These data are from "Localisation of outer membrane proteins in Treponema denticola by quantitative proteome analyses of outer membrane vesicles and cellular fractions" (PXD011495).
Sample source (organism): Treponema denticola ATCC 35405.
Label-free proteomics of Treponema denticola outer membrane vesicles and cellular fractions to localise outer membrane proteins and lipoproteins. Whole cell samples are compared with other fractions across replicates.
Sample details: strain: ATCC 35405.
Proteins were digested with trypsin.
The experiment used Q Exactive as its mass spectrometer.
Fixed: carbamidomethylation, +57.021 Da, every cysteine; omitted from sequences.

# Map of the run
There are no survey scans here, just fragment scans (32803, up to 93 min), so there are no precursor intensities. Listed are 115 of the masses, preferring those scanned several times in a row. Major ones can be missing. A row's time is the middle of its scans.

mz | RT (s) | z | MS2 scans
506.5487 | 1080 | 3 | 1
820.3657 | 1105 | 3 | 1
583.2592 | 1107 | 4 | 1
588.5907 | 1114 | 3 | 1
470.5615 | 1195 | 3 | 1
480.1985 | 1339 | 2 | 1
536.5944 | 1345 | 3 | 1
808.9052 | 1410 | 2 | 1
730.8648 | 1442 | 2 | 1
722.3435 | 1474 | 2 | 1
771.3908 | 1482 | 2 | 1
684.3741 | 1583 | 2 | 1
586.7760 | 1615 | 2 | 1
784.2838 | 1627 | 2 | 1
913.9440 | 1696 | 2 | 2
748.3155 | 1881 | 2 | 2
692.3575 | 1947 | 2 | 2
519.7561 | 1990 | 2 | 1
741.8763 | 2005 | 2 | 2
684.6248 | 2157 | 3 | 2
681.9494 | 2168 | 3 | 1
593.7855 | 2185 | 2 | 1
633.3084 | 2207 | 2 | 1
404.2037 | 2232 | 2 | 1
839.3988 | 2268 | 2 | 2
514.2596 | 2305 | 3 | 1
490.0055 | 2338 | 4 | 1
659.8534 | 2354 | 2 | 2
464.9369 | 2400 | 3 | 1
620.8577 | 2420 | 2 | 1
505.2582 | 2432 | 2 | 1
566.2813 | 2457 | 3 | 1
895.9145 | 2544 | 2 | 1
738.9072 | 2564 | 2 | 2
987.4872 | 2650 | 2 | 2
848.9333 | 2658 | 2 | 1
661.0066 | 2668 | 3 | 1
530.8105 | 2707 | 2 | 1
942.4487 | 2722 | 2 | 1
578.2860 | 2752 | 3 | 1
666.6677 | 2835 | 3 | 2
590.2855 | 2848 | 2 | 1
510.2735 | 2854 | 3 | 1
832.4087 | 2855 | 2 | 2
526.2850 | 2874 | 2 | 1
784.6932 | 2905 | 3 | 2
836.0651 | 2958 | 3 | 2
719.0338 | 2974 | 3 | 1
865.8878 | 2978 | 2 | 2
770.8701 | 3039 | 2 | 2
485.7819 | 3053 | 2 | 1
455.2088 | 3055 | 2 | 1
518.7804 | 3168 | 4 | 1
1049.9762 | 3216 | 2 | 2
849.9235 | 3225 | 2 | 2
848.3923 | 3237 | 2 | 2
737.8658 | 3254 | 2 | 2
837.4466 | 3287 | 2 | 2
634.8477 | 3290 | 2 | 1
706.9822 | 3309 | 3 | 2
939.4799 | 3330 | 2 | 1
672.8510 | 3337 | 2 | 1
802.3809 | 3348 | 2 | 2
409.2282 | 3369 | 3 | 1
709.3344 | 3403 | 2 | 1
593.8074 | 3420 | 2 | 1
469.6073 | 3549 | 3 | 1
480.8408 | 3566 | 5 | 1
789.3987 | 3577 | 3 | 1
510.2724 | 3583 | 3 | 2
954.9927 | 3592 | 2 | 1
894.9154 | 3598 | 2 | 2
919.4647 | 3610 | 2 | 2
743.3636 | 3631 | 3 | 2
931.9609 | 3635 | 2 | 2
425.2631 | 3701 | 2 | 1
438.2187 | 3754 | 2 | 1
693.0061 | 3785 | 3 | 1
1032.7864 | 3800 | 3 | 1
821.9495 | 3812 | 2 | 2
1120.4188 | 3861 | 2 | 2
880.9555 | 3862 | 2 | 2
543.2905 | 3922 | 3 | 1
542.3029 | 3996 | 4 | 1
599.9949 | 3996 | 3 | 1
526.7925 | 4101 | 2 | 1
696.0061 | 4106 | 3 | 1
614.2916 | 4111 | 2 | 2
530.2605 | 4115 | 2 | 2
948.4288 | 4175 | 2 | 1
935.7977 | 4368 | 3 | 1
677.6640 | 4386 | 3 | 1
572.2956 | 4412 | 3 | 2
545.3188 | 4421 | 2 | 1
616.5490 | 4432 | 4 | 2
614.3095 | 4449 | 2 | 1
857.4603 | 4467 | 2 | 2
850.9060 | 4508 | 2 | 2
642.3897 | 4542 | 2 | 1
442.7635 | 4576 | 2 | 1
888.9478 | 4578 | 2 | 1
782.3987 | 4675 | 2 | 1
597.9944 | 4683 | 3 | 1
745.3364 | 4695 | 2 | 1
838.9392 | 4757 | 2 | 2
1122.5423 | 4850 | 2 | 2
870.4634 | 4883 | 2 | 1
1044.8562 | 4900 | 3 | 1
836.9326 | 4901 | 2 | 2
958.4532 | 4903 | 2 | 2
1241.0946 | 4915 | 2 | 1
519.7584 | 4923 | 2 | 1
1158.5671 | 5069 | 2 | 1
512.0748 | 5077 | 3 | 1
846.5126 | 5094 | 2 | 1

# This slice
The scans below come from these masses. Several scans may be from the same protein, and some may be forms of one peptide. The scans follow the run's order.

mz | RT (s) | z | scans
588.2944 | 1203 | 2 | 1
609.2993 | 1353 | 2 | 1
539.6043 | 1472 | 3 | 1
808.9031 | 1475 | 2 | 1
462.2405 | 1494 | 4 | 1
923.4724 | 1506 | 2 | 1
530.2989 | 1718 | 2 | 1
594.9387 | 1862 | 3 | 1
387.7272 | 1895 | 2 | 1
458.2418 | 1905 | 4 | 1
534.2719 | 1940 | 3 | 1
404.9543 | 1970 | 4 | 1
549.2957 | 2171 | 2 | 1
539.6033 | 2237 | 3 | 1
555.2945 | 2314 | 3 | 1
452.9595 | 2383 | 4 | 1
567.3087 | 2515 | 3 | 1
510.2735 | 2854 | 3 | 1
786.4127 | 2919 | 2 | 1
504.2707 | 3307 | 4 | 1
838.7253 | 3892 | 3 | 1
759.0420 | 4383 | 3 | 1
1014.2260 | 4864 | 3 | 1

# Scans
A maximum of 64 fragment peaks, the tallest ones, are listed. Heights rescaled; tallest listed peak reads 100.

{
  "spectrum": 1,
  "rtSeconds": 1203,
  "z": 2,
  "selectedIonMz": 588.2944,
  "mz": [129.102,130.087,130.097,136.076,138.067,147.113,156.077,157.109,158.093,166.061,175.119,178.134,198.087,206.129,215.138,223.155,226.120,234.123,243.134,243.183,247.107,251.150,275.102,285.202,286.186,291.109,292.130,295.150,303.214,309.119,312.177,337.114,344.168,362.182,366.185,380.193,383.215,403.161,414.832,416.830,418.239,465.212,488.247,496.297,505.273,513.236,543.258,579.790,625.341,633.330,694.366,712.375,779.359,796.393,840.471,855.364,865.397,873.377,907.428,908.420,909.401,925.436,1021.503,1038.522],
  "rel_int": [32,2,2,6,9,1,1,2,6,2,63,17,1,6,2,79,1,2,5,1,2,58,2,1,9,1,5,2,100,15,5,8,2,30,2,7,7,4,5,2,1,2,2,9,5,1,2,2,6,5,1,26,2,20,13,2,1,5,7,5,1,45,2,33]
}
Candidates, best first:
* HLEYQSDKR	99%
From: Elongation factor Tu (tuf, Q73PN3)
Ions assigned:
y(2)+ 303.214
a(2)+ 223.155
y(1)+ 175.119
b(2)+ 251.150
y(7)+ 925.436
y(8)+ 1038.522
b(3)-H2O+ 362.182
y(6)+ 796.393
y(2)-NH3+ 286.186
y(7)-H2O+ 907.428
b(3)+ 380.193
y(1)-NH3+ 158.093
imm. Y 136.076
y(4)+ 505.273
y(5)+ 633.330
b(7)+ 873.377
LE internal 243.134
YQ internal 292.130
y(8)-NH3+ 1021.503
y(4)-NH3+ 488.247
b(4)+ 543.258
b(7)-H2O+ 855.364
LE-CO internal 215.138
y(1)-H2O+ 157.109
y(3)+ 418.239
y(2)-H2O+ 285.202

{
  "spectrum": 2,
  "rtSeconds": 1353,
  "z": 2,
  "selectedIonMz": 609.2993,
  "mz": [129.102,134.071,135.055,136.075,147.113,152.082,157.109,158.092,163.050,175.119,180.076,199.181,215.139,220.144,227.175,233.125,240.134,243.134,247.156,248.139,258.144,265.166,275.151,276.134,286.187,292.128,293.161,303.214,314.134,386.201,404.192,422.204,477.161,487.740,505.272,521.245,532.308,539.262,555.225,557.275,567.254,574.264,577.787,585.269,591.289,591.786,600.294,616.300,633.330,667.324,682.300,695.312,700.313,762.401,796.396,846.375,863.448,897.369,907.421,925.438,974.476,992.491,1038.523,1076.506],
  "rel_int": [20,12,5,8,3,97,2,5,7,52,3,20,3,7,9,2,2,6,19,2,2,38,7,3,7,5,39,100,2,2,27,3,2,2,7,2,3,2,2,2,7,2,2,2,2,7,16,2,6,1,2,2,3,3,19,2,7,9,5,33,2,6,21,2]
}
Compared with scan 1, this peptide measures about 42.01 Da heavier. Shared peaks include that scan's y(1)+, y(2)+, y(4)+, y(5)+, y(6)+, y(7)+ and y(8)+. Moved by the same mass: that scan's b(2)+ to 293.161, b(3)+ to 422.204, b(4)+ to 585.269.
Candidates, best first:
* (ac)-HLEYQSDKR	80%
From: Elongation factor Tu (tuf, Q73PN3), if the peptide is right
Ions assigned:
y(2)+ 303.214
a(1)+ 152.082
y(1)+ 175.119
b(2)+ 293.161
a(2)+ 265.166
y(7)+ 925.438
b(3)-H2O+ 404.192
y(8)+ 1038.523
y(6)+ 796.396
prec-H2O++ 600.294
b(7)-H2O+ 897.369
imm. Y 136.075
y(2)-NH3+ 286.187
y(4)+ 505.272
b(2)-H2O+ 275.151
b(4)-H2O+ 567.254
y(5)+ 633.330
LE internal 243.134
YQ internal 292.128
y(1)-NH3+ 158.092
y(7)-H2O+ 907.421
LE-CO internal 215.139
b(3)+ 422.204
b(1)+ 180.076
b(4)+ 585.269
y(5)-NH3+ 616.300
a(4)+ 557.275
b(5)-H2O+ 695.312
y(1)-H2O+ 157.109

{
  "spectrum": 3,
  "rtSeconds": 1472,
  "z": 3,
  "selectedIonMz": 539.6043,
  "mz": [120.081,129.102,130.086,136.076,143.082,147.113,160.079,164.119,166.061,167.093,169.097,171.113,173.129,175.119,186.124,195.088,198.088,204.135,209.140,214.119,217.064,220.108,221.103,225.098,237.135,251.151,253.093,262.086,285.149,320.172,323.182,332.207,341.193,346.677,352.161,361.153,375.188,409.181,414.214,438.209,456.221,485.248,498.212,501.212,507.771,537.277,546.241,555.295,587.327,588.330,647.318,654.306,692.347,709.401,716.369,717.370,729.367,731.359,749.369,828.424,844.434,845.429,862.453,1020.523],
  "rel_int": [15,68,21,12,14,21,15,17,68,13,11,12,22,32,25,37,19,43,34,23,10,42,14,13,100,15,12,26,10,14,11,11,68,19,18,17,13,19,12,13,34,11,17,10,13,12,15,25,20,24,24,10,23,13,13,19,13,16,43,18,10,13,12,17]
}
Candidates, best first:
* VHM(ox)NVGTIGHVDHGK	99%
From: Elongation factor Tu (tuf, Q73PN3)
Ions assigned:
b(2)+ 237.135
y(1)-H2O+ 129.102
y(3)+ 341.193
y(7)+ 749.369
y(2)+ 204.135
GH internal 195.088
a(2)+ 209.140
y(4)+ 456.221
M(ox)N internal 262.086
y(2)-H2O+ 186.124
NV internal 214.119
y(6)+ 692.347
y(1)-NH3+ 130.086
y(1)+ 147.113
GHVD internal 409.181
y(6)++ 346.677
HVD internal 352.161
M(ox)NV internal 361.153
y(10)+ 1020.523
b(4)+ 498.212
y(7)-H2O+ 731.359
b(3)-CH4SO+ 320.172
y(4)-H2O+ 438.209
y(7)++ 375.188
y(8)-NH3+ 845.429
DH-CO internal 225.098
GH-CO internal 167.093
DH internal 253.093
IG internal 171.113
y(8)+ 862.453
y(5)-H2O+ 537.277
y(3)-H2O+ 323.182
b(6)+ 654.306

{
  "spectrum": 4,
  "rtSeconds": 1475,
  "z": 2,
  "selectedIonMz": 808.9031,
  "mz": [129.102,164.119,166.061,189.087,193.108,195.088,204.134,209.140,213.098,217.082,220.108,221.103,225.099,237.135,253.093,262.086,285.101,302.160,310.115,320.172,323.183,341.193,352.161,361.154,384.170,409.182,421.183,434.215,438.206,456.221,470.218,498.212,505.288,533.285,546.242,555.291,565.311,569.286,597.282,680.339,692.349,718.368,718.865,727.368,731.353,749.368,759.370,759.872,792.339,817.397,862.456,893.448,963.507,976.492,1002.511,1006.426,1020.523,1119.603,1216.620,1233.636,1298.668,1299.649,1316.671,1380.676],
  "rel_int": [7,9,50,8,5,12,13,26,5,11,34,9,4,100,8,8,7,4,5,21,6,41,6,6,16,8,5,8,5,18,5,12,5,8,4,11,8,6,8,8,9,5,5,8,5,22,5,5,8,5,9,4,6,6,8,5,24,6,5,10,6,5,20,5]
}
The same neutral mass as scan 3, at another charge and at about the same time. Shared peaks include that scan's b(4)+, y(2)+, y(3)+, y(4)+, y(6)+, y(7)+, y(8)+ and y(10)+.
Candidates, best first:
* VHM(ox)NVGTIGHVDHGK	99%
From: Elongation factor Tu (tuf, Q73PN3)
Ions assigned:
b(2)+ 237.135
y(3)+ 341.193
a(2)+ 209.140
y(10)+ 1020.523
y(7)+ 749.368
b(3)-CH4SO+ 320.172
y(13)-CH4SO+ 1316.671
y(4)+ 456.221
b(3)+ 384.170
y(2)+ 204.134
b(4)+ 498.212
GH internal 195.088
y(5)+ 555.291
y(12)+ 1233.636
y(8)+ 862.456
y(6)+ 692.349
M(ox)N internal 262.086
b(4)-CH4SO+ 434.215
y(10)-H2O+ 1002.511
y(14)-CH4SO++ 727.368
GHVD internal 409.182
b(5)+ 597.282
b(5)-CH4SO+ 533.285
DH internal 253.093
y(1)-H2O+ 129.102
HM(ox) internal 285.101
y(11)+ 1119.603
M(ox)NV internal 361.154
y(3)-H2O+ 323.183
a(5)+ 569.286
HVD internal 352.161
y(9)+ 963.507
y(14)++ iso1 759.872
y(4)-H2O+ 438.206
y(14)++ 759.370
y(12)-NH3+ 1216.620
y(7)-H2O+ 731.353
y(13)+ 1380.676
DHG internal 310.115
a(4)+ 470.218
DH-CO internal 225.099

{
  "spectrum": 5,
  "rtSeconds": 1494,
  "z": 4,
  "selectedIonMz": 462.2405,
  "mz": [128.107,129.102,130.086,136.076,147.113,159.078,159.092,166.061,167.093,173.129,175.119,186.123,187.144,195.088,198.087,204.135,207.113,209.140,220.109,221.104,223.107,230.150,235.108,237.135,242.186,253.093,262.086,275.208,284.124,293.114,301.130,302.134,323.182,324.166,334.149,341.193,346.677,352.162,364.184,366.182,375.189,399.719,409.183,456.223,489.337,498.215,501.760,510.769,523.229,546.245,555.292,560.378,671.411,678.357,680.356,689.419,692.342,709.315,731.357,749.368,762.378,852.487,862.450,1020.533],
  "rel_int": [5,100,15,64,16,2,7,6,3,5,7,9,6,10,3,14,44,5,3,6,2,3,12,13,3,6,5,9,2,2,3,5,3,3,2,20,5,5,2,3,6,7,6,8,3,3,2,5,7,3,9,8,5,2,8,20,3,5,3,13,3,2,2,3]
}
Relative to scan 4, the neutral mass is about 229.14 Da heavier. Recurring here: scan 4's y(2)+, y(3)+, y(4)+, y(5)+, y(6)+, y(7)+, y(8)+ and y(10)+.
Candidates, best first:
* TKVHM(ox)NVGTIGHVDHGK	99%
From: Elongation factor Tu (tuf, Q73PN3)
Ions assigned:
y(1)-H2O+ 129.102
y(3)+ 341.193
y(1)+ 147.113
y(1)-NH3+ 130.086
y(2)+ 204.135
y(7)+ 749.368
y(2)-H2O+ 186.123
y(5)+ 555.292
y(4)+ 456.223
GHVD internal 409.183
y(7)++ 375.189
y(10)++ 510.769
y(6)++ 346.677
HVD internal 352.162
b(2)+ 230.150
y(6)+ 692.342
VHM(ox)N internal 498.215
y(3)-NH3+ 324.166
y(10)+ 1020.533
y(7)-H2O+ 731.357
y(3)-H2O+ 323.182
y(7)-H2O++ 366.182
y(8)+ 862.450
y(10)-H2O++ 501.760
b(6)++ 364.184

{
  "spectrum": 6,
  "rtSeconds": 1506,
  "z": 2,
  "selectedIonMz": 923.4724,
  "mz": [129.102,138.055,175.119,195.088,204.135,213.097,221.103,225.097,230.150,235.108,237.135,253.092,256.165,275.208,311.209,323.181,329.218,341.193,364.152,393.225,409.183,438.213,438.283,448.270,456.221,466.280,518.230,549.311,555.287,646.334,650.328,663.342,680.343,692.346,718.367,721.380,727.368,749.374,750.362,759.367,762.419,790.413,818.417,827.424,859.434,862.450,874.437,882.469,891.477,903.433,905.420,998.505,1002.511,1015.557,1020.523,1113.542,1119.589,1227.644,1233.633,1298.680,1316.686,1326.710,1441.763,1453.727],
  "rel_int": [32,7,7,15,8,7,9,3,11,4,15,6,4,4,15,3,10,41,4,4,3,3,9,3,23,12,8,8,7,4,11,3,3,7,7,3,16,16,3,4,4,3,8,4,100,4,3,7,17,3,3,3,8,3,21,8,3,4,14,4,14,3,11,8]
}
Same neutral mass as scan 5, at another charge and at about the same time. The peaks in common include that scan's y(2)+, y(3)+, y(4)+, y(5)+, y(6)+, y(7)+, y(8)+ and y(10)+.
Candidates, best first:
* TKVHM(ox)NVGTIGHVDHGK	99%
From: Elongation factor Tu (tuf, Q73PN3)
Ions assigned:
y(3)+ 341.193
y(1)-H2O+ 129.102
y(4)+ 456.221
y(10)+ 1020.523
prec-CH4SO++ 891.477
y(14)-CH4SO++ 727.368
y(7)+ 749.374
b(3)-H2O+ 311.209
y(12)+ 1233.633
b(4)+ 466.280
b(14)-CH4SO+ 1441.763
b(2)+ 230.150
b(3)+ 329.218
a(4)+ 438.283
y(2)+ 204.135
y(10)-H2O+ 1002.511
b(5)-CH4SO+ 549.311
y(14)-CH4SO+ 1453.727
y(5)+ 555.287
y(6)+ 692.346
y(14)++ 759.367
b(12)++ 646.334
y(8)+ 862.450
y(4)-H2O+ 438.213
y(14)-H2O++ 750.362
y(11)+ 1119.589
b(4)-H2O+ 448.270
y(3)-H2O+ 323.181
GHVD internal 409.183

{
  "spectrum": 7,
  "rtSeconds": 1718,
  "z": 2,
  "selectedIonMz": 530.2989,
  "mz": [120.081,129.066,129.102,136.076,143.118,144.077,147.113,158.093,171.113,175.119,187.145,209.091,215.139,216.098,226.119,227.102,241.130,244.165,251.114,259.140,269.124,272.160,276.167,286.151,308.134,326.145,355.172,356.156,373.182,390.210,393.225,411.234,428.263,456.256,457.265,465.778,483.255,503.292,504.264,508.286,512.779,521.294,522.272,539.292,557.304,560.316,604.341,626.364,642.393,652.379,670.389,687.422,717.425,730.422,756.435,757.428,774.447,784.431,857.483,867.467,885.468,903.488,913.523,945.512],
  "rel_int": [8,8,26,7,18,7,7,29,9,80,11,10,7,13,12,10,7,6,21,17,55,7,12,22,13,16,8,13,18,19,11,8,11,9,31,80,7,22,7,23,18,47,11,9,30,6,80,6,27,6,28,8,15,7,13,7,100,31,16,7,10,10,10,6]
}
Candidates, best first:
* ERGITINTR	99%
From: Elongation factor Tu (tuf, Q73PN3)
Ions assigned:
y(7)+ 774.447
y(8)++ 465.778
y(1)+ 175.119
y(5)+ 604.341
b(2)-NH3+ 269.124
prec-H2O++ 521.294
b(7)+ 784.431
y(8)-NH3++ 457.265
b(5)+ 557.304
y(1)-NH3+ 158.093
b(6)+ 670.389
a(6)+ 642.393
b(2)+ 286.151
y(4)+ 503.292
y(3)+ 390.210
GI-CO internal 143.118
y(3)-NH3+ 373.182
y(2)-NH3+ 259.140
b(3)-NH3+ 326.145
y(6)+ 717.425
y(7)-H2O+ 756.435
NT internal 216.098
y(2)+ 276.167
a(4)+ 428.263
IT-CO internal 187.145
y(8)-NH3+ 913.523
b(5)-H2O+ 539.292
b(4)+ 456.256
GI internal 171.113
y(7)-NH3+ 757.428
GIT internal 272.160
b(8)-H2O+ 867.467
IT internal 215.139
b(6)-H2O+ 652.379

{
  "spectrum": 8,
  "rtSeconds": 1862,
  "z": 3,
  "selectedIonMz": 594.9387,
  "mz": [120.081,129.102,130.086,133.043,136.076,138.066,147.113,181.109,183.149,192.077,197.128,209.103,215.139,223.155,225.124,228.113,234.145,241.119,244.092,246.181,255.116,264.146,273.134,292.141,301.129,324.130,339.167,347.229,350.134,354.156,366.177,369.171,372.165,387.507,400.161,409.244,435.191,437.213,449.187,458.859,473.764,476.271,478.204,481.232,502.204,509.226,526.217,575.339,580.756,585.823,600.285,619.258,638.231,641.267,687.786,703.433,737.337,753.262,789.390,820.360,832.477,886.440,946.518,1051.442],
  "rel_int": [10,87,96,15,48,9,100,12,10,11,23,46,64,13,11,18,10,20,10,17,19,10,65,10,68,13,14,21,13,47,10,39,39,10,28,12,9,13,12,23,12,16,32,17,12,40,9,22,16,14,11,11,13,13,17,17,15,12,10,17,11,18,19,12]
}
Candidates, best first:
* HYAHIDCPGHADYVK	99%
From: Elongation factor Tu (tuf, Q73PN3)
Ions assigned:
y(1)+ 147.113
y(1)-NH3+ 130.086
y(1)-H2O+ 129.102
b(2)+ 301.129
a(2)+ 273.134
imm. Y 136.076
b(3)-H2O+ 354.156
AH internal 209.103
b(4)+ 509.226
b(3)+ 372.165
b(6)++ 369.171
PGHAD internal 478.204
b(4)++ 255.116
y(8)+ 886.440
b(12)++ 687.786
a(4)+ 481.232
y(2)+ 246.181
imm. C(cam) 133.043
b(6)+ 737.337
PGHADY internal 641.267
HAD internal 324.130
AHID internal 437.213
ADY internal 350.134
y(3)+ 409.244
b(9)+ 1051.442
b(7)++ 449.187
AH-CO internal 181.109
HID internal 366.177
y(7)+ 789.390
PGH internal 292.141

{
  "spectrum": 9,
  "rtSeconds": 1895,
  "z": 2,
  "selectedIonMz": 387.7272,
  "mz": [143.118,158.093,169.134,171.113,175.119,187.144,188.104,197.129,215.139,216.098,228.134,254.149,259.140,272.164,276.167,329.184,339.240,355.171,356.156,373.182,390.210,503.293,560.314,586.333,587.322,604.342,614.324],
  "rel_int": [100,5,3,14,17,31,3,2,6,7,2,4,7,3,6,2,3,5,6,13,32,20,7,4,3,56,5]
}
Against scan 7, this peptide measures about 285.14 Da lighter. Recurring here: that scan's y(1)+, y(2)+, y(3)+, y(4)+ and y(5)+. Moved by the same mass: scan 7's b(4)+ to 171.113 (b(2)+ here), b(5)+ to 272.164 (b(3)+ here).
Candidates, best first:
* GITINTR	99%
From: Elongation factor Tu (tuf, Q73PN3)
Ions assigned:
a(2)+ 143.118
y(5)+ 604.342
y(3)+ 390.210
IT-CO internal 187.144
y(4)+ 503.293
y(1)+ 175.119
b(2)+ 171.113
y(3)-NH3+ 373.182
NT internal 216.098
y(2)-NH3+ 259.140
IT internal 215.139
y(2)+ 276.167
y(1)-NH3+ 158.093
y(5)-H2O+ 586.333
b(3)-H2O+ 254.149
NT-CO internal 188.104
b(3)+ 272.164
TIN internal 329.184
IT-H2O internal 197.129
IN internal 228.134

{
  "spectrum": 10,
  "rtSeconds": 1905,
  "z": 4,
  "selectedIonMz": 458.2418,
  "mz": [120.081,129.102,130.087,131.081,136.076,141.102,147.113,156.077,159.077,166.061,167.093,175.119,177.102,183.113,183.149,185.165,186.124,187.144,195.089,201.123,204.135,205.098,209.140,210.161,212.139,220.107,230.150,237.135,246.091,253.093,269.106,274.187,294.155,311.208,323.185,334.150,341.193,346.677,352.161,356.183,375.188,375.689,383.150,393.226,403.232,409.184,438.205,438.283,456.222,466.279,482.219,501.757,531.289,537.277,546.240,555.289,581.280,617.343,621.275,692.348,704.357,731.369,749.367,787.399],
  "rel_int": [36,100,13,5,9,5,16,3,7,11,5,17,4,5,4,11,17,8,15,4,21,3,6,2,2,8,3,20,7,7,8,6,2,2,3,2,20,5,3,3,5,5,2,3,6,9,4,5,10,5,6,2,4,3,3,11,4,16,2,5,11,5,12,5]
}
Against scan 6, this peptide measures about 15.99 Da lighter. The peaks in common include scan 6's b(2)+, b(4)+, y(2)+, y(3)+, y(4)+, y(5)+, y(6)+ and y(7)+.
Candidates, best first:
* TKVHMNVGTIGHVDHGK	99%
From: Elongation factor Tu (tuf, Q73PN3)
Ions assigned:
y(1)-H2O+ 129.102
y(2)+ 204.135
y(3)+ 341.193
y(2)-H2O+ 186.124
y(1)+ 147.113
y(1)-NH3+ 130.087
y(7)+ 749.367
y(5)+ 555.289
y(4)+ 456.222
GHVD internal 409.184
VHMN internal 482.219
b(4)+ 466.279
y(6)++ 346.677
y(7)++ 375.188
y(6)+ 692.348
a(4)+ 438.283
HVD internal 352.161
y(3)-H2O+ 323.185
b(6)++ 356.183
y(5)-H2O+ 537.277
b(2)+ 230.150
y(10)-H2O++ 501.757
HMN internal 383.150
b(2)-H2O+ 212.139
b(3)-H2O+ 311.208
GHV internal 294.155

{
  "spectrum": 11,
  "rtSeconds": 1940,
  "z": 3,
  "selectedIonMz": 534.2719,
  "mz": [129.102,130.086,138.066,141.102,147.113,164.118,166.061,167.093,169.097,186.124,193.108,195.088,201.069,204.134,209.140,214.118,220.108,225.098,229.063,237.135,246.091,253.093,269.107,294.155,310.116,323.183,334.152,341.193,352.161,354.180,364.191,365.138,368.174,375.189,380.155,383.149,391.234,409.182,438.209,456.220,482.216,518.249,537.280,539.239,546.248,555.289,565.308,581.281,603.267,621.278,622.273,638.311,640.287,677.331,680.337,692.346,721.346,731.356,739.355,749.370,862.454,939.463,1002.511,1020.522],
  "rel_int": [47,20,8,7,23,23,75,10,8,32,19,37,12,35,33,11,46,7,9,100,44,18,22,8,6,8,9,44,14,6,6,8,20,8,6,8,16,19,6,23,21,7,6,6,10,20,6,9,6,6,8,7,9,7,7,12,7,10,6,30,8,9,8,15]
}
Compared with scan 3, the neutral mass is about 16.00 Da lighter. Recurring here: scan 3's y(2)+, y(3)+, y(4)+, y(6)+, y(7)+, y(7)++, y(8)+ and y(10)+. Shifted by that mass: scan 3's b(4)+ to 482.216, b(6)+ to 638.311.
Candidates, best first:
* VHMNVGTIGHVDHGK	99%
From: Elongation factor Tu (tuf, Q73PN3)
Ions assigned:
b(2)+ 237.135
y(1)-H2O+ 129.102
y(3)+ 341.193
MN internal 246.091
GH internal 195.088
y(2)+ 204.134
a(2)+ 209.140
y(2)-H2O+ 186.124
y(7)+ 749.370
y(4)+ 456.220
y(1)+ 147.113
HM internal 269.107
b(4)+ 482.216
y(5)+ 555.289
y(1)-NH3+ 130.086
b(3)+ 368.174
GHVD internal 409.182
DH internal 253.093
y(10)+ 1020.522
HVD internal 352.161
y(6)+ 692.346
NV internal 214.118
GH-CO internal 167.093
y(7)-H2O+ 731.356
b(5)+ 581.281
y(8)+ 862.454
HMN internal 383.149
GHV internal 294.155
y(10)-H2O+ 1002.511
y(7)++ 375.189
y(3)-H2O+ 323.183
DH-CO internal 225.098
b(6)+ 638.311
b(7)-H2O+ 721.346
b(6)-NH3+ 621.278
y(5)-H2O+ 537.280
DHG internal 310.116
y(4)-H2O+ 438.209
b(7)+ 739.355

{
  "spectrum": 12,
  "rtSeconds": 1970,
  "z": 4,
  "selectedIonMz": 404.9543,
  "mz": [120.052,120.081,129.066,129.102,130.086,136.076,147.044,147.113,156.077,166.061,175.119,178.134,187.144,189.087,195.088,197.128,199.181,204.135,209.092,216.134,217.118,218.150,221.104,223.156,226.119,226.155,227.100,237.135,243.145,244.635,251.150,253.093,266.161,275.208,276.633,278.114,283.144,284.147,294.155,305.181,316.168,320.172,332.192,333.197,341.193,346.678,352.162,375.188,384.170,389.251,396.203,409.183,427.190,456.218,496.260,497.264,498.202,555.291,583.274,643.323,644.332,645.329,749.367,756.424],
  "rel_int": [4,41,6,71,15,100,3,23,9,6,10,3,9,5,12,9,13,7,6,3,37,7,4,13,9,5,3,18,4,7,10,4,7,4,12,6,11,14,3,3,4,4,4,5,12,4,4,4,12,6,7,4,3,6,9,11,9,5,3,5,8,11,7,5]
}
Same neutral mass as scan 3, in a different charge state, but 8 min later. Shared peaks include scan 3's b(2)+, y(1)+, y(2)+, y(3)+, y(4)+, y(6)++, y(7)+ and y(7)++.
Candidates, best first:
* VHM(ox)NVGTIGHVDHGK	99%
From: Elongation factor Tu (tuf, Q73PN3)
Ions assigned:
y(1)-H2O+ 129.102
y(1)+ 147.113
b(2)+ 237.135
y(1)-NH3+ 130.086
b(3)+ 384.170
y(3)+ 341.193
y(2)+ 204.135
y(7)+ 749.367
y(4)+ 456.218
y(5)+ 555.291
y(7)++ 375.188
b(3)-CH4SO+ 320.172
y(6)++ 346.678

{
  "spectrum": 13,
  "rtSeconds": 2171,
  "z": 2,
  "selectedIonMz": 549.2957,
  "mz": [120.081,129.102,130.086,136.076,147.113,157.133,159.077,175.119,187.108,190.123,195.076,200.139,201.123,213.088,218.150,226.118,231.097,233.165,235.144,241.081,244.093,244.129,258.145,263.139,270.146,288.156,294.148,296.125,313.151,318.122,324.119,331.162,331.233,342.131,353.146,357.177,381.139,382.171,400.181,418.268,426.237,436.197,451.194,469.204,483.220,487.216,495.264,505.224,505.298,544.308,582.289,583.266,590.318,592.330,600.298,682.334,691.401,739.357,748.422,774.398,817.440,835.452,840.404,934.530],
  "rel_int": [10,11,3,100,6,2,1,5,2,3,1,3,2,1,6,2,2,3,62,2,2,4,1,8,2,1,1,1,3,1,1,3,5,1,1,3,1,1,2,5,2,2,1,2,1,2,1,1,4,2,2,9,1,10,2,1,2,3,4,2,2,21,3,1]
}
Candidates, best first:
* YVSGVSSSLAK	99%
From: Tex protein, putative (TDE_1012, Q73NY8)
Ions assigned:
imm. Y 136.076
a(2)+ 235.144
y(9)+ 835.452
y(1)-H2O+ 129.102
y(6)+ 592.330
b(2)+ 263.139
y(2)+ 218.150
y(1)+ 147.113
y(4)+ 418.268
y(3)+ 331.233
VSG internal 244.129
y(5)+ 505.298
y(8)+ 748.422
y(1)-NH3+ 130.086
y(2)-H2O+ 200.139
SGVS internal 331.162
y(9)-H2O+ 817.440
VS internal 187.108
y(2)-NH3+ 201.123
VSG-H2O internal 226.118
y(7)+ 691.401
y(6)-NH3++ 288.156

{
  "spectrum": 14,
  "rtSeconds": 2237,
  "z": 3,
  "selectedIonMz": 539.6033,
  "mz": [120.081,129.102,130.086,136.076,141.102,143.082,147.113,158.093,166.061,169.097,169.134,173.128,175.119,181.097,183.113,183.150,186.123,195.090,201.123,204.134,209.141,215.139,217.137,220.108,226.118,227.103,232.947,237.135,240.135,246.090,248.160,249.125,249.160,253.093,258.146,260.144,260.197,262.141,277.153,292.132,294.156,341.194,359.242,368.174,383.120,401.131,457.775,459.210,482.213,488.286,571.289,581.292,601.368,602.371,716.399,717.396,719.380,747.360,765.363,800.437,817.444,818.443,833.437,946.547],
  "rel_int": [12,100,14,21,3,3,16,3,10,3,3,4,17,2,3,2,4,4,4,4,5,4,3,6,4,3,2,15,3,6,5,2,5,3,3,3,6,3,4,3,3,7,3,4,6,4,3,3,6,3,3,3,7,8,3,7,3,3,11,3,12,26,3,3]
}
Same neutral mass as scan 12, at another charge, but 4 min later. A modification may sit on another residue here, which would move the fragments between the two sites. The peaks in common include scan 12's b(2)+, y(1)+, y(2)+ and y(3)+.
Candidates, best first:
* VHMNVGTIGH(ox)VDHGK	50%
* VHMNVGTIGHVDH(ox)GK	10%
From: Elongation factor Tu (tuf, Q73PN3), if the peptide is right
Ions assigned for the leading candidate:
y(1)-H2O+ 129.102
y(1)+ 147.113
b(2)+ 237.135
y(1)-NH3+ 130.086
y(7)+ 765.363
y(3)+ 341.194
b(4)+ 482.213
a(2)+ 209.141
y(2)+ 204.134
b(3)+ 368.174
y(2)-H2O+ 186.123
y(7)-H2O+ 747.360
b(5)+ 581.292

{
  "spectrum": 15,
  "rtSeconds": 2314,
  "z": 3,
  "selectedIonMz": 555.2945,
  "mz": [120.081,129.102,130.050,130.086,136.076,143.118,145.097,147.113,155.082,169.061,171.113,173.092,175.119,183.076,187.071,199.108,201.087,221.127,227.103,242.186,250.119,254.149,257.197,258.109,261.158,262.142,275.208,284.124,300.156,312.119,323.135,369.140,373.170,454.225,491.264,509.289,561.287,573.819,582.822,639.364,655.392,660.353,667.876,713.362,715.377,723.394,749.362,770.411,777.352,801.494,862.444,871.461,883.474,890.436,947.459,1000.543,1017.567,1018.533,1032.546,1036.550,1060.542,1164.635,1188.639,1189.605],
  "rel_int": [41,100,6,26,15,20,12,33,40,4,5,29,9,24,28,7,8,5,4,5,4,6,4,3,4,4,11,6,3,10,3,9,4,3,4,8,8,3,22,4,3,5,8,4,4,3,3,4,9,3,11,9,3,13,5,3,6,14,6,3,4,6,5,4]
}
Candidates, best first:
* EAEGIFTDREQLKK	99%
From: Tex protein, putative (TDE_1012, Q73NY8)
Ions assigned:
y(1)-H2O+ 129.102
imm. F 120.081
y(1)+ 147.113
a(2)+ 173.092
y(1)-NH3+ 130.086
b(2)-H2O+ 183.076
y(9)++ 582.822
y(2)+ 275.208
b(3)-H2O+ 312.119
b(4)-H2O+ 369.140
y(8)++ 509.289
y(11)++ 667.876
b(2)+ 201.087
y(9)+ 1164.635
y(8)+ 1017.567
y(2)-H2O+ 257.197
y(10)++ 639.364
AEG internal 258.109
y(8)-NH3+ 1000.543
EGI internal 300.156
y(9)-H2O++ 573.819
y(6)+ 801.494
y(12)-H2O++ 723.394

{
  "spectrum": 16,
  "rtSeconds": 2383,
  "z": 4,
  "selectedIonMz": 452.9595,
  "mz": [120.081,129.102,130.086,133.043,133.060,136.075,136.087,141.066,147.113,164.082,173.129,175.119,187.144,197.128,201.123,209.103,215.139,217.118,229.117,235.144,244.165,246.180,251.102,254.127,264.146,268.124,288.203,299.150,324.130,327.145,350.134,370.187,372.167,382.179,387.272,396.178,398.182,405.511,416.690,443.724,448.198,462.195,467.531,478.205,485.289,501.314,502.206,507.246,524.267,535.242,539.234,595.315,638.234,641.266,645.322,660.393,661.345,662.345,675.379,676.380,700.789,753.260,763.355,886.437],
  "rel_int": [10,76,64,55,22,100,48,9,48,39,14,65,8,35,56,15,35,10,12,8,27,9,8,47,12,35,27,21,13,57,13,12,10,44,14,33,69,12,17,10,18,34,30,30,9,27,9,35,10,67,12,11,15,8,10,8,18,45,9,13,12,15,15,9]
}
Against scan 8, this peptide measures about 26.01 Da heavier. The peaks in common include that scan's y(1)+, y(2)+ and y(8)+. Moved by the same mass, divided by the ion's charge: that scan's b(2)+ to 327.145, b(3)+ to 398.182, b(4)+ to 535.242, b(4)++ to 268.124, b(6)+ to 763.355.
Candidates, best first:
* (+26)-HYAHIDCPGHADYVK	90%
From: Elongation factor Tu (tuf, Q73PN3)
Ions assigned:
imm. Y 136.075
y(1)-H2O+ 129.102
b(3)+ 398.182
b(4)+ 535.242
y(1)-NH3+ 130.086
b(2)+ 327.145
ID-CO internal 201.123
imm. C(cam) 133.043
y(1)+ 147.113
a(1)+ 136.087
y(4)-NH3++ 254.127
b(6)++ 382.179
b(1)+ 164.082
y(4)-NH3+ 507.246
b(4)++ 268.124
b(7)++ 462.195
b(12)+++ 467.531
PGHAD internal 478.205
a(2)+ 299.150
AH internal 209.103
b(6)+ 763.355
HAD internal 324.130
ADY internal 350.134
b(10)+++ 405.511
a(3)+ 370.187
ID internal 229.117
b(9)++ 539.234
b(12)++ 700.789
y(5)+ 595.315
y(4)+ 524.267
YAH internal 372.167
y(8)++ 443.724
y(2)+ 246.180
y(8)+ 886.437
PGHADY internal 641.266

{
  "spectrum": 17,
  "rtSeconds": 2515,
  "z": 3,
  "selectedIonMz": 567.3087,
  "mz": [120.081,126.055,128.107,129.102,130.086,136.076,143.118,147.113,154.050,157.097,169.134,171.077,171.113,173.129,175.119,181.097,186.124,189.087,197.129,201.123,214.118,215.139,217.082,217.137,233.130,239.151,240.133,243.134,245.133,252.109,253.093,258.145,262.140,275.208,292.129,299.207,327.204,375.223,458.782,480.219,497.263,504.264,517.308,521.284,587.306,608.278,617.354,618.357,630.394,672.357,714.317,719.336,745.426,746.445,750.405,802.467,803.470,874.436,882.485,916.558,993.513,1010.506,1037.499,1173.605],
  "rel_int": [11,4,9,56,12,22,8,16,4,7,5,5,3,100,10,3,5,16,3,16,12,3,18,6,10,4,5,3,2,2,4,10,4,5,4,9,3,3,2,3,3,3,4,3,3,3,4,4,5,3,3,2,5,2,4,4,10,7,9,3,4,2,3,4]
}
Candidates, best first:
* SIGVGLYQHDLNQKK	99%
From: Tex protein, putative (TDE_1012, Q73NY8)
Ions assigned:
a(2)+ 173.129
y(1)-H2O+ 129.102
imm. Y 136.076
y(1)+ 147.113
b(2)+ 201.123
y(1)-NH3+ 130.086
GVG internal 214.118
b(3)+ 258.145
y(7)+ 882.485
IG-CO internal 143.118
GV internal 157.097
y(6)+ 745.426
y(5)+ 630.394
b(3)-H2O+ 240.133
y(2)+ 275.208
y(8)-NH3+ 993.513
YQ internal 292.129
y(9)+ 1173.605
y(4)+ 517.308
HD internal 253.093
y(13)++ 750.405
y(11)++ 672.357
y(9)++ 587.306
HDLN internal 480.219
y(8)-NH3++ 497.263
IG internal 171.113
IGVG internal 327.204

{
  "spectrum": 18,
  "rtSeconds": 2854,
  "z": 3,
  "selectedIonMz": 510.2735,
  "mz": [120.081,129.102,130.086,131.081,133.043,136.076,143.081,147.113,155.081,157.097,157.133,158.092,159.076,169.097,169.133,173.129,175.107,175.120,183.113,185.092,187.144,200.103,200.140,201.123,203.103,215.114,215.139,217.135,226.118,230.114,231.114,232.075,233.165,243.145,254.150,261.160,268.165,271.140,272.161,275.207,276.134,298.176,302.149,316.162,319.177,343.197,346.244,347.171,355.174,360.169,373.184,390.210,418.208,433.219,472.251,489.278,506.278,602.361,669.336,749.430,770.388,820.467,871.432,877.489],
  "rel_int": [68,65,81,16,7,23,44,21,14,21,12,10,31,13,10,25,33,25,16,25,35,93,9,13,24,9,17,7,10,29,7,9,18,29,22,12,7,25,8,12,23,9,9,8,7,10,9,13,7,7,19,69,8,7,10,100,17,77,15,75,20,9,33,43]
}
Candidates, best first:
* TTLSAAITTYCAKK	99%
From: Elongation factor Tu (tuf, Q73PN3)
Ions assigned:
y(1)-NH3+ 130.086
y(1)-H2O+ 129.102
y(7)+ 871.432
a(2)+ 175.107
SAA internal 230.114
b(2)-H2O+ 185.092
b(2)+ 203.103
imm. Y 136.076
LSA-H2O internal 254.150
y(1)+ 147.113
y(6)+ 770.388
y(4)+ 506.278
y(5)+ 669.336
y(2)+ 275.207
LSAA internal 343.197
b(3)-H2O+ 298.176
y(3)+ 346.244
LSA internal 272.161
CAK internal 360.169
imm. C(cam) 133.043
Probably mixed in: AAGAFIVGTGR [z=2] - b(2)+ 143.081, y(1)+ 175.120, b(3)+ 200.103, b(4)+ 271.140, y(4)+ 390.210, b(5)+ 418.208, y(5)+ 489.278, y(6)+ 602.361, y(7)+ 749.430, y(8)+ 820.467, y(9)+ 877.489

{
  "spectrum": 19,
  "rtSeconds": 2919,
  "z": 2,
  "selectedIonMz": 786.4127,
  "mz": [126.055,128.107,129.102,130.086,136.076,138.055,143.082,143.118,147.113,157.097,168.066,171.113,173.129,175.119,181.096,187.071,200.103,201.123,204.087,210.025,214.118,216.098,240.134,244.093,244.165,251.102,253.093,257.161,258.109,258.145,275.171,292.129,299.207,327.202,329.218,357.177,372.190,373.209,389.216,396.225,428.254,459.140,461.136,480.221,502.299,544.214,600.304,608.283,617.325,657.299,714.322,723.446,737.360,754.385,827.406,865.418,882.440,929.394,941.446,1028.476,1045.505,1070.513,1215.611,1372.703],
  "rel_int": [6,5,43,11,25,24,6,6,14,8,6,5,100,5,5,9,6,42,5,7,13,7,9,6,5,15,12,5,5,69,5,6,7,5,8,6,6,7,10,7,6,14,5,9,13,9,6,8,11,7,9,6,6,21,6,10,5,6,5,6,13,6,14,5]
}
Compared with scan 17, this peptide measures about 128.09 Da lighter. Shared peaks include scan 17's b(2)+, b(3)+ and y(1)+. Moved by the same mass: that scan's y(4)+ to 389.216 (y(3)+ here), y(5)+ to 502.299 (y(4)+ here), y(6)+ to 617.325 (y(5)+ here), y(7)+ to 754.385 (y(6)+ here), y(9)+ to 1045.505 (y(8)+ here).
Candidates, best first:
* SIGVGLYQHDLNQK	99%
From: Tex protein, putative (TDE_1012, Q73NY8)
Ions assigned:
a(2)+ 173.129
b(3)+ 258.145
y(1)-H2O+ 129.102
b(2)+ 201.123
imm. Y 136.076
y(6)+ 754.385
y(1)+ 147.113
y(10)+ 1215.611
y(8)+ 1045.505
y(4)+ 502.299
GVG internal 214.118
HD internal 253.093
y(5)+ 617.325
y(1)-NH3+ 130.086
y(7)-NH3+ 865.418
y(3)+ 389.216
b(3)-H2O+ 240.134
YQHD internal 544.214
HDLN internal 480.221
GV internal 157.097
b(5)-H2O+ 396.225
YQ internal 292.129
y(8)-NH3+ 1028.476
y(6)-NH3+ 737.360
y(5)-NH3+ 600.304
y(3)-NH3+ 372.190
IG-CO internal 143.118
IGVG internal 327.202
y(2)-H2O+ 257.161
y(2)+ 275.171
IG internal 171.113
y(7)+ 882.440

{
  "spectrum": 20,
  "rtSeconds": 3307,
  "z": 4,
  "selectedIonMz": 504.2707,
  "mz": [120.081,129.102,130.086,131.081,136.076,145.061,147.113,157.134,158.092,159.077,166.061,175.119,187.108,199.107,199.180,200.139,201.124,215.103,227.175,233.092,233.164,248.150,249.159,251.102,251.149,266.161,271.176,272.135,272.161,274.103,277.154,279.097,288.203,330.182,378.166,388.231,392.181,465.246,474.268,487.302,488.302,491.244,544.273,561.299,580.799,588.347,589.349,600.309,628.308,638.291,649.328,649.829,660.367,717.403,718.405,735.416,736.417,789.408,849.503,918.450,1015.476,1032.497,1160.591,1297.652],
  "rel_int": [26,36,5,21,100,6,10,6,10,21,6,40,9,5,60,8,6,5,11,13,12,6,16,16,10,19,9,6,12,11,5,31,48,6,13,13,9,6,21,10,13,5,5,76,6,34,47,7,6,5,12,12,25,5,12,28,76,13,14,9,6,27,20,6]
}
Candidates, best first:
* IIYDVIHKNEEVSGELR	99%
From: Tex protein, putative (TDE_1012, Q73NY8)
Ions assigned:
imm. Y 136.076
y(5)+ 561.299
a(2)+ 199.180
y(2)+ 288.203
y(1)+ 175.119
YD internal 279.097
y(9)+ 1032.497
y(6)+ 660.367
y(4)+ 474.268
y(10)+ 1160.591
HK internal 266.161
YD-CO internal 251.102
IY-CO internal 249.159
YDV internal 378.166
y(7)+ 789.408
y(11)++ iso1 649.829
y(11)++ 649.328
b(2)+ 227.175
SGE internal 274.103
y(1)-NH3+ 158.092
IH internal 251.149
y(8)+ 918.450
IYD internal 392.181
y(2)-NH3+ 271.176
VS internal 187.108
y(9)-NH3+ 1015.476
y(11)+ 1297.652
DVIH internal 465.246
SG internal 145.061
y(10)++ 580.799
y(5)-NH3+ 544.273
DV internal 215.103
IY internal 277.154

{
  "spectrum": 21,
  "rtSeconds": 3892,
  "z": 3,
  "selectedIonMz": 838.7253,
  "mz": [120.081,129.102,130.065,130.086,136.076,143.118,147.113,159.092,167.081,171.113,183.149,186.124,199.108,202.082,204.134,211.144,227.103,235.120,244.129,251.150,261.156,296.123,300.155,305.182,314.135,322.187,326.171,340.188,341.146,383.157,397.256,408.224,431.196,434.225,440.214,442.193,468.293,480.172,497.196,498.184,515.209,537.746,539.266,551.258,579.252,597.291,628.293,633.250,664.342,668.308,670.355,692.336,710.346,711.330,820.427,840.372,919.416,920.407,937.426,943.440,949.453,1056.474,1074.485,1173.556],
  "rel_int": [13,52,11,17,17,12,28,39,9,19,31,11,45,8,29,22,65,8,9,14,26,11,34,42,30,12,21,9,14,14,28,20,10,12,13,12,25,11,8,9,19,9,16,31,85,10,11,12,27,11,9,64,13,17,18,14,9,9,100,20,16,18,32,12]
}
Candidates, best first:
* IPESSNPLDNSWVHPENYETGK with an M+1 precursor	99%
From: Tex protein, putative (TDE_1012, Q73NY8)
Ions assigned:
y(8)+ 937.426
y(1)-H2O+ 129.102
y(3)+ 305.182
imm. W 159.092
y(9)+ 1074.485
a(2)+ 183.149
PES internal 314.135
y(2)+ 204.134
y(1)+ 147.113
b(2)+ 211.144
PLD internal 326.171
y(16)++ 943.440
PESSN internal 515.209
b(8)-H2O+ 820.427
y(9)-H2O+ 1056.474
y(6)+ 711.330
imm. Y 136.076
y(1)-NH3+ 130.086
PEN internal 341.146
y(7)+ 840.372
NPLD internal 440.214
y(10)+ 1173.556
y(4)+ 434.225
PENYE internal 633.250
b(6)+ 628.293
y(2)-H2O+ 186.124
PES-H2O internal 296.123
y(5)+ 597.291
y(8)-H2O+ 919.416
b(3)+ 340.188
y(9)++ 537.746
y(8)-NH3+ 920.407

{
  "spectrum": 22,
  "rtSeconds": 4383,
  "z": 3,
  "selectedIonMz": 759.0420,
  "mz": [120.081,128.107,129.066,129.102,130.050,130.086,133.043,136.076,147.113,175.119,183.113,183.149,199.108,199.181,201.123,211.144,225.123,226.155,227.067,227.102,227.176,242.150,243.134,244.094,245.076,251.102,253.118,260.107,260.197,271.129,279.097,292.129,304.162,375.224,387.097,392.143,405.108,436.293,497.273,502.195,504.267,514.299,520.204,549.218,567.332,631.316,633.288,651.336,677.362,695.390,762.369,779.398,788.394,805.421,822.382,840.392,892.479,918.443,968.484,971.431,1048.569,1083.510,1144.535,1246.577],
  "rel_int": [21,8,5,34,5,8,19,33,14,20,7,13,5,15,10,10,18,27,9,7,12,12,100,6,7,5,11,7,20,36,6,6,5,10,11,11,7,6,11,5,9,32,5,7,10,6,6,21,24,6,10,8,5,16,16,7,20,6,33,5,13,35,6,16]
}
Candidates, best first:
* EDCPKPIMQQGVLQFEDLK	99%
From: Tex protein, putative (TDE_1012, Q73NY8)
Ions assigned:
y(1)-H2O+ 129.102
y(5)+ 651.336
imm. F 120.081
y(2)+ 260.197
y(7)+ 892.479
imm. C(cam) 133.043
b(7)-H2O+ 822.382
y(1)+ 147.113
y(9)+ 1048.569
FED internal 392.143
b(3)-H2O+ 387.097
PKPIM internal 567.332
y(3)+ 375.224
y(6)-NH3+ 762.369
y(4)+ 504.267
b(2)-H2O+ 227.067
y(1)-NH3+ 130.086
y(6)+ 779.398
b(7)+ 840.392
b(3)+ 405.108
b(2)+ 245.076
PKPI internal 436.293
PKPIMQ internal 695.390
b(8)+ 971.431
QFED internal 520.204

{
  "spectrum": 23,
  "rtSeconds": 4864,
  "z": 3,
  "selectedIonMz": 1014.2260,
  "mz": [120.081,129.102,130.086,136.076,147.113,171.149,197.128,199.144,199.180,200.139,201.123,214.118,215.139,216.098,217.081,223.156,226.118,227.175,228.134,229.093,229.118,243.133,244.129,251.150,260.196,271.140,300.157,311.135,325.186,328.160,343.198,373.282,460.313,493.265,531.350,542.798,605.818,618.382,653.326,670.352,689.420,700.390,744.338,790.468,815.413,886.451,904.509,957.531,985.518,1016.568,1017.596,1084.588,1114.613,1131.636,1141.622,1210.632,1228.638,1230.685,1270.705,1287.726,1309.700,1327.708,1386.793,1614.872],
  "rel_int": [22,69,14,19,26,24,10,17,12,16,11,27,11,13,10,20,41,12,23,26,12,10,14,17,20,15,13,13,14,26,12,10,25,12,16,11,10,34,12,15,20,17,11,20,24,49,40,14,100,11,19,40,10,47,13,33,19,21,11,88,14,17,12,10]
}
Candidates, best first:
* KLSEELDAVVGSVVNNVGVNLNTASASLLK	99%
From: Tex protein, putative (TDE_1012, Q73NY8)
Ions assigned:
b(9)+ 985.518
y(13)+ 1287.726
y(1)-H2O+ 129.102
b(8)+ 886.451
y(11)+ 1131.636
VGS-H2O internal 226.118
y(9)+ 904.509
b(10)+ 1084.588
y(6)+ 618.382
b(12)-H2O+ 1210.632
VN internal 214.118
y(1)+ 147.113
NN internal 229.093
VNN internal 328.160
y(4)+ 460.313
b(7)+ 815.413
VV-CO internal 171.149
NL internal 228.134
y(7)+ 689.420
y(8)+ 790.468
y(2)+ 260.196
y(10)+ 1017.596
b(12)+ 1228.638
VV internal 199.144
b(13)+ 1327.708
b(6)+ 700.390
NL-CO internal 200.139
y(5)+ 531.350
NVG internal 271.140
y(1)-NH3+ 130.086
VGS internal 244.129
a(9)+ 957.531
b(13)-H2O+ 1309.700
LDA internal 300.157
NT internal 216.098
LD internal 229.118
y(14)+ 1386.793
b(9)++ 493.265
LL-CO internal 199.180
VVGS internal 343.198
LL internal 227.175
y(13)-NH3+ 1270.705
b(10)++ 542.798
LS internal 201.123
EL-CO internal 215.139
SE internal 217.081
y(16)+ 1614.872
y(3)+ 373.282
b(12)-H2O++ 605.818
y(11)-NH3+ 1114.613
EL internal 243.133

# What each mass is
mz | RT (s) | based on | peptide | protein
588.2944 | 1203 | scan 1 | HLEYQSDKR | tuf
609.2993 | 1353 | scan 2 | (ac)-HLEYQSDKR (uncertain) | tuf, if the peptide is right
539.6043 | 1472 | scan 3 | VHM(ox)NVGTIGHVDHGK | tuf
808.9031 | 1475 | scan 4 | VHM(ox)NVGTIGHVDHGK | tuf
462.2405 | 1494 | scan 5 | TKVHM(ox)NVGTIGHVDHGK | tuf
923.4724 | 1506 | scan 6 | TKVHM(ox)NVGTIGHVDHGK | tuf
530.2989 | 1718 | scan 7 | ERGITINTR | tuf
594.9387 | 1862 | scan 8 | HYAHIDCPGHADYVK | tuf
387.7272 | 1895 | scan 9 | GITINTR | tuf
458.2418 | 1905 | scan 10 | TKVHMNVGTIGHVDHGK | tuf
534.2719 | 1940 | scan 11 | VHMNVGTIGHVDHGK | tuf
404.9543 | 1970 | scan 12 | VHM(ox)NVGTIGHVDHGK | tuf
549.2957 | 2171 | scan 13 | YVSGVSSSLAK | Tex protein, putative (Q73NY8)
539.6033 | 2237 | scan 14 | VHMNVGTIGH(ox)VDHGK (uncertain) | tuf, if the peptide is right
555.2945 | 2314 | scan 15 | EAEGIFTDREQLKK | Tex protein, putative (Q73NY8)
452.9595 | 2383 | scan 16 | (+26)-HYAHIDCPGHADYVK | tuf
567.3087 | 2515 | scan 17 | SIGVGLYQHDLNQKK | Tex protein, putative (Q73NY8)
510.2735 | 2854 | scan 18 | TTLSAAITTYCAKK | tuf
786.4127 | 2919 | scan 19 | SIGVGLYQHDLNQK | Tex protein, putative (Q73NY8)
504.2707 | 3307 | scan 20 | IIYDVIHKNEEVSGELR | Tex protein, putative (Q73NY8)
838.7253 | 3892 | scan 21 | IPESSNPLDNSWVHPENYETGK with an M+1 precursor | Tex protein, putative (Q73NY8)
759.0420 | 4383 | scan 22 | EDCPKPIMQQGVLQFEDLK | Tex protein, putative (Q73NY8)
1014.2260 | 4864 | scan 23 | KLSEELDAVVGSVVNNVGVNLNTASASLLK | Tex protein, putative (Q73NY8)

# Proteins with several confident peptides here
- Scans 1, 3, 4, 5, 6, 7, 8, 9, 10, 11, 12, 16 and 18: 7 peptides of Elongation factor Tu (tuf, Q73PN3). These scans cover residues 9-39 and 58-90 of its 395 residues. Scans 2 and 14 may belong here too.
- Scans 13, 15, 17, 19, 20, 21, 22 and 23: 8 peptides of Tex protein, putative (TDE_1012, Q73NY8). These scans cover residues 465-519, 526-539, 557-595 and 625-643 of its 817 residues.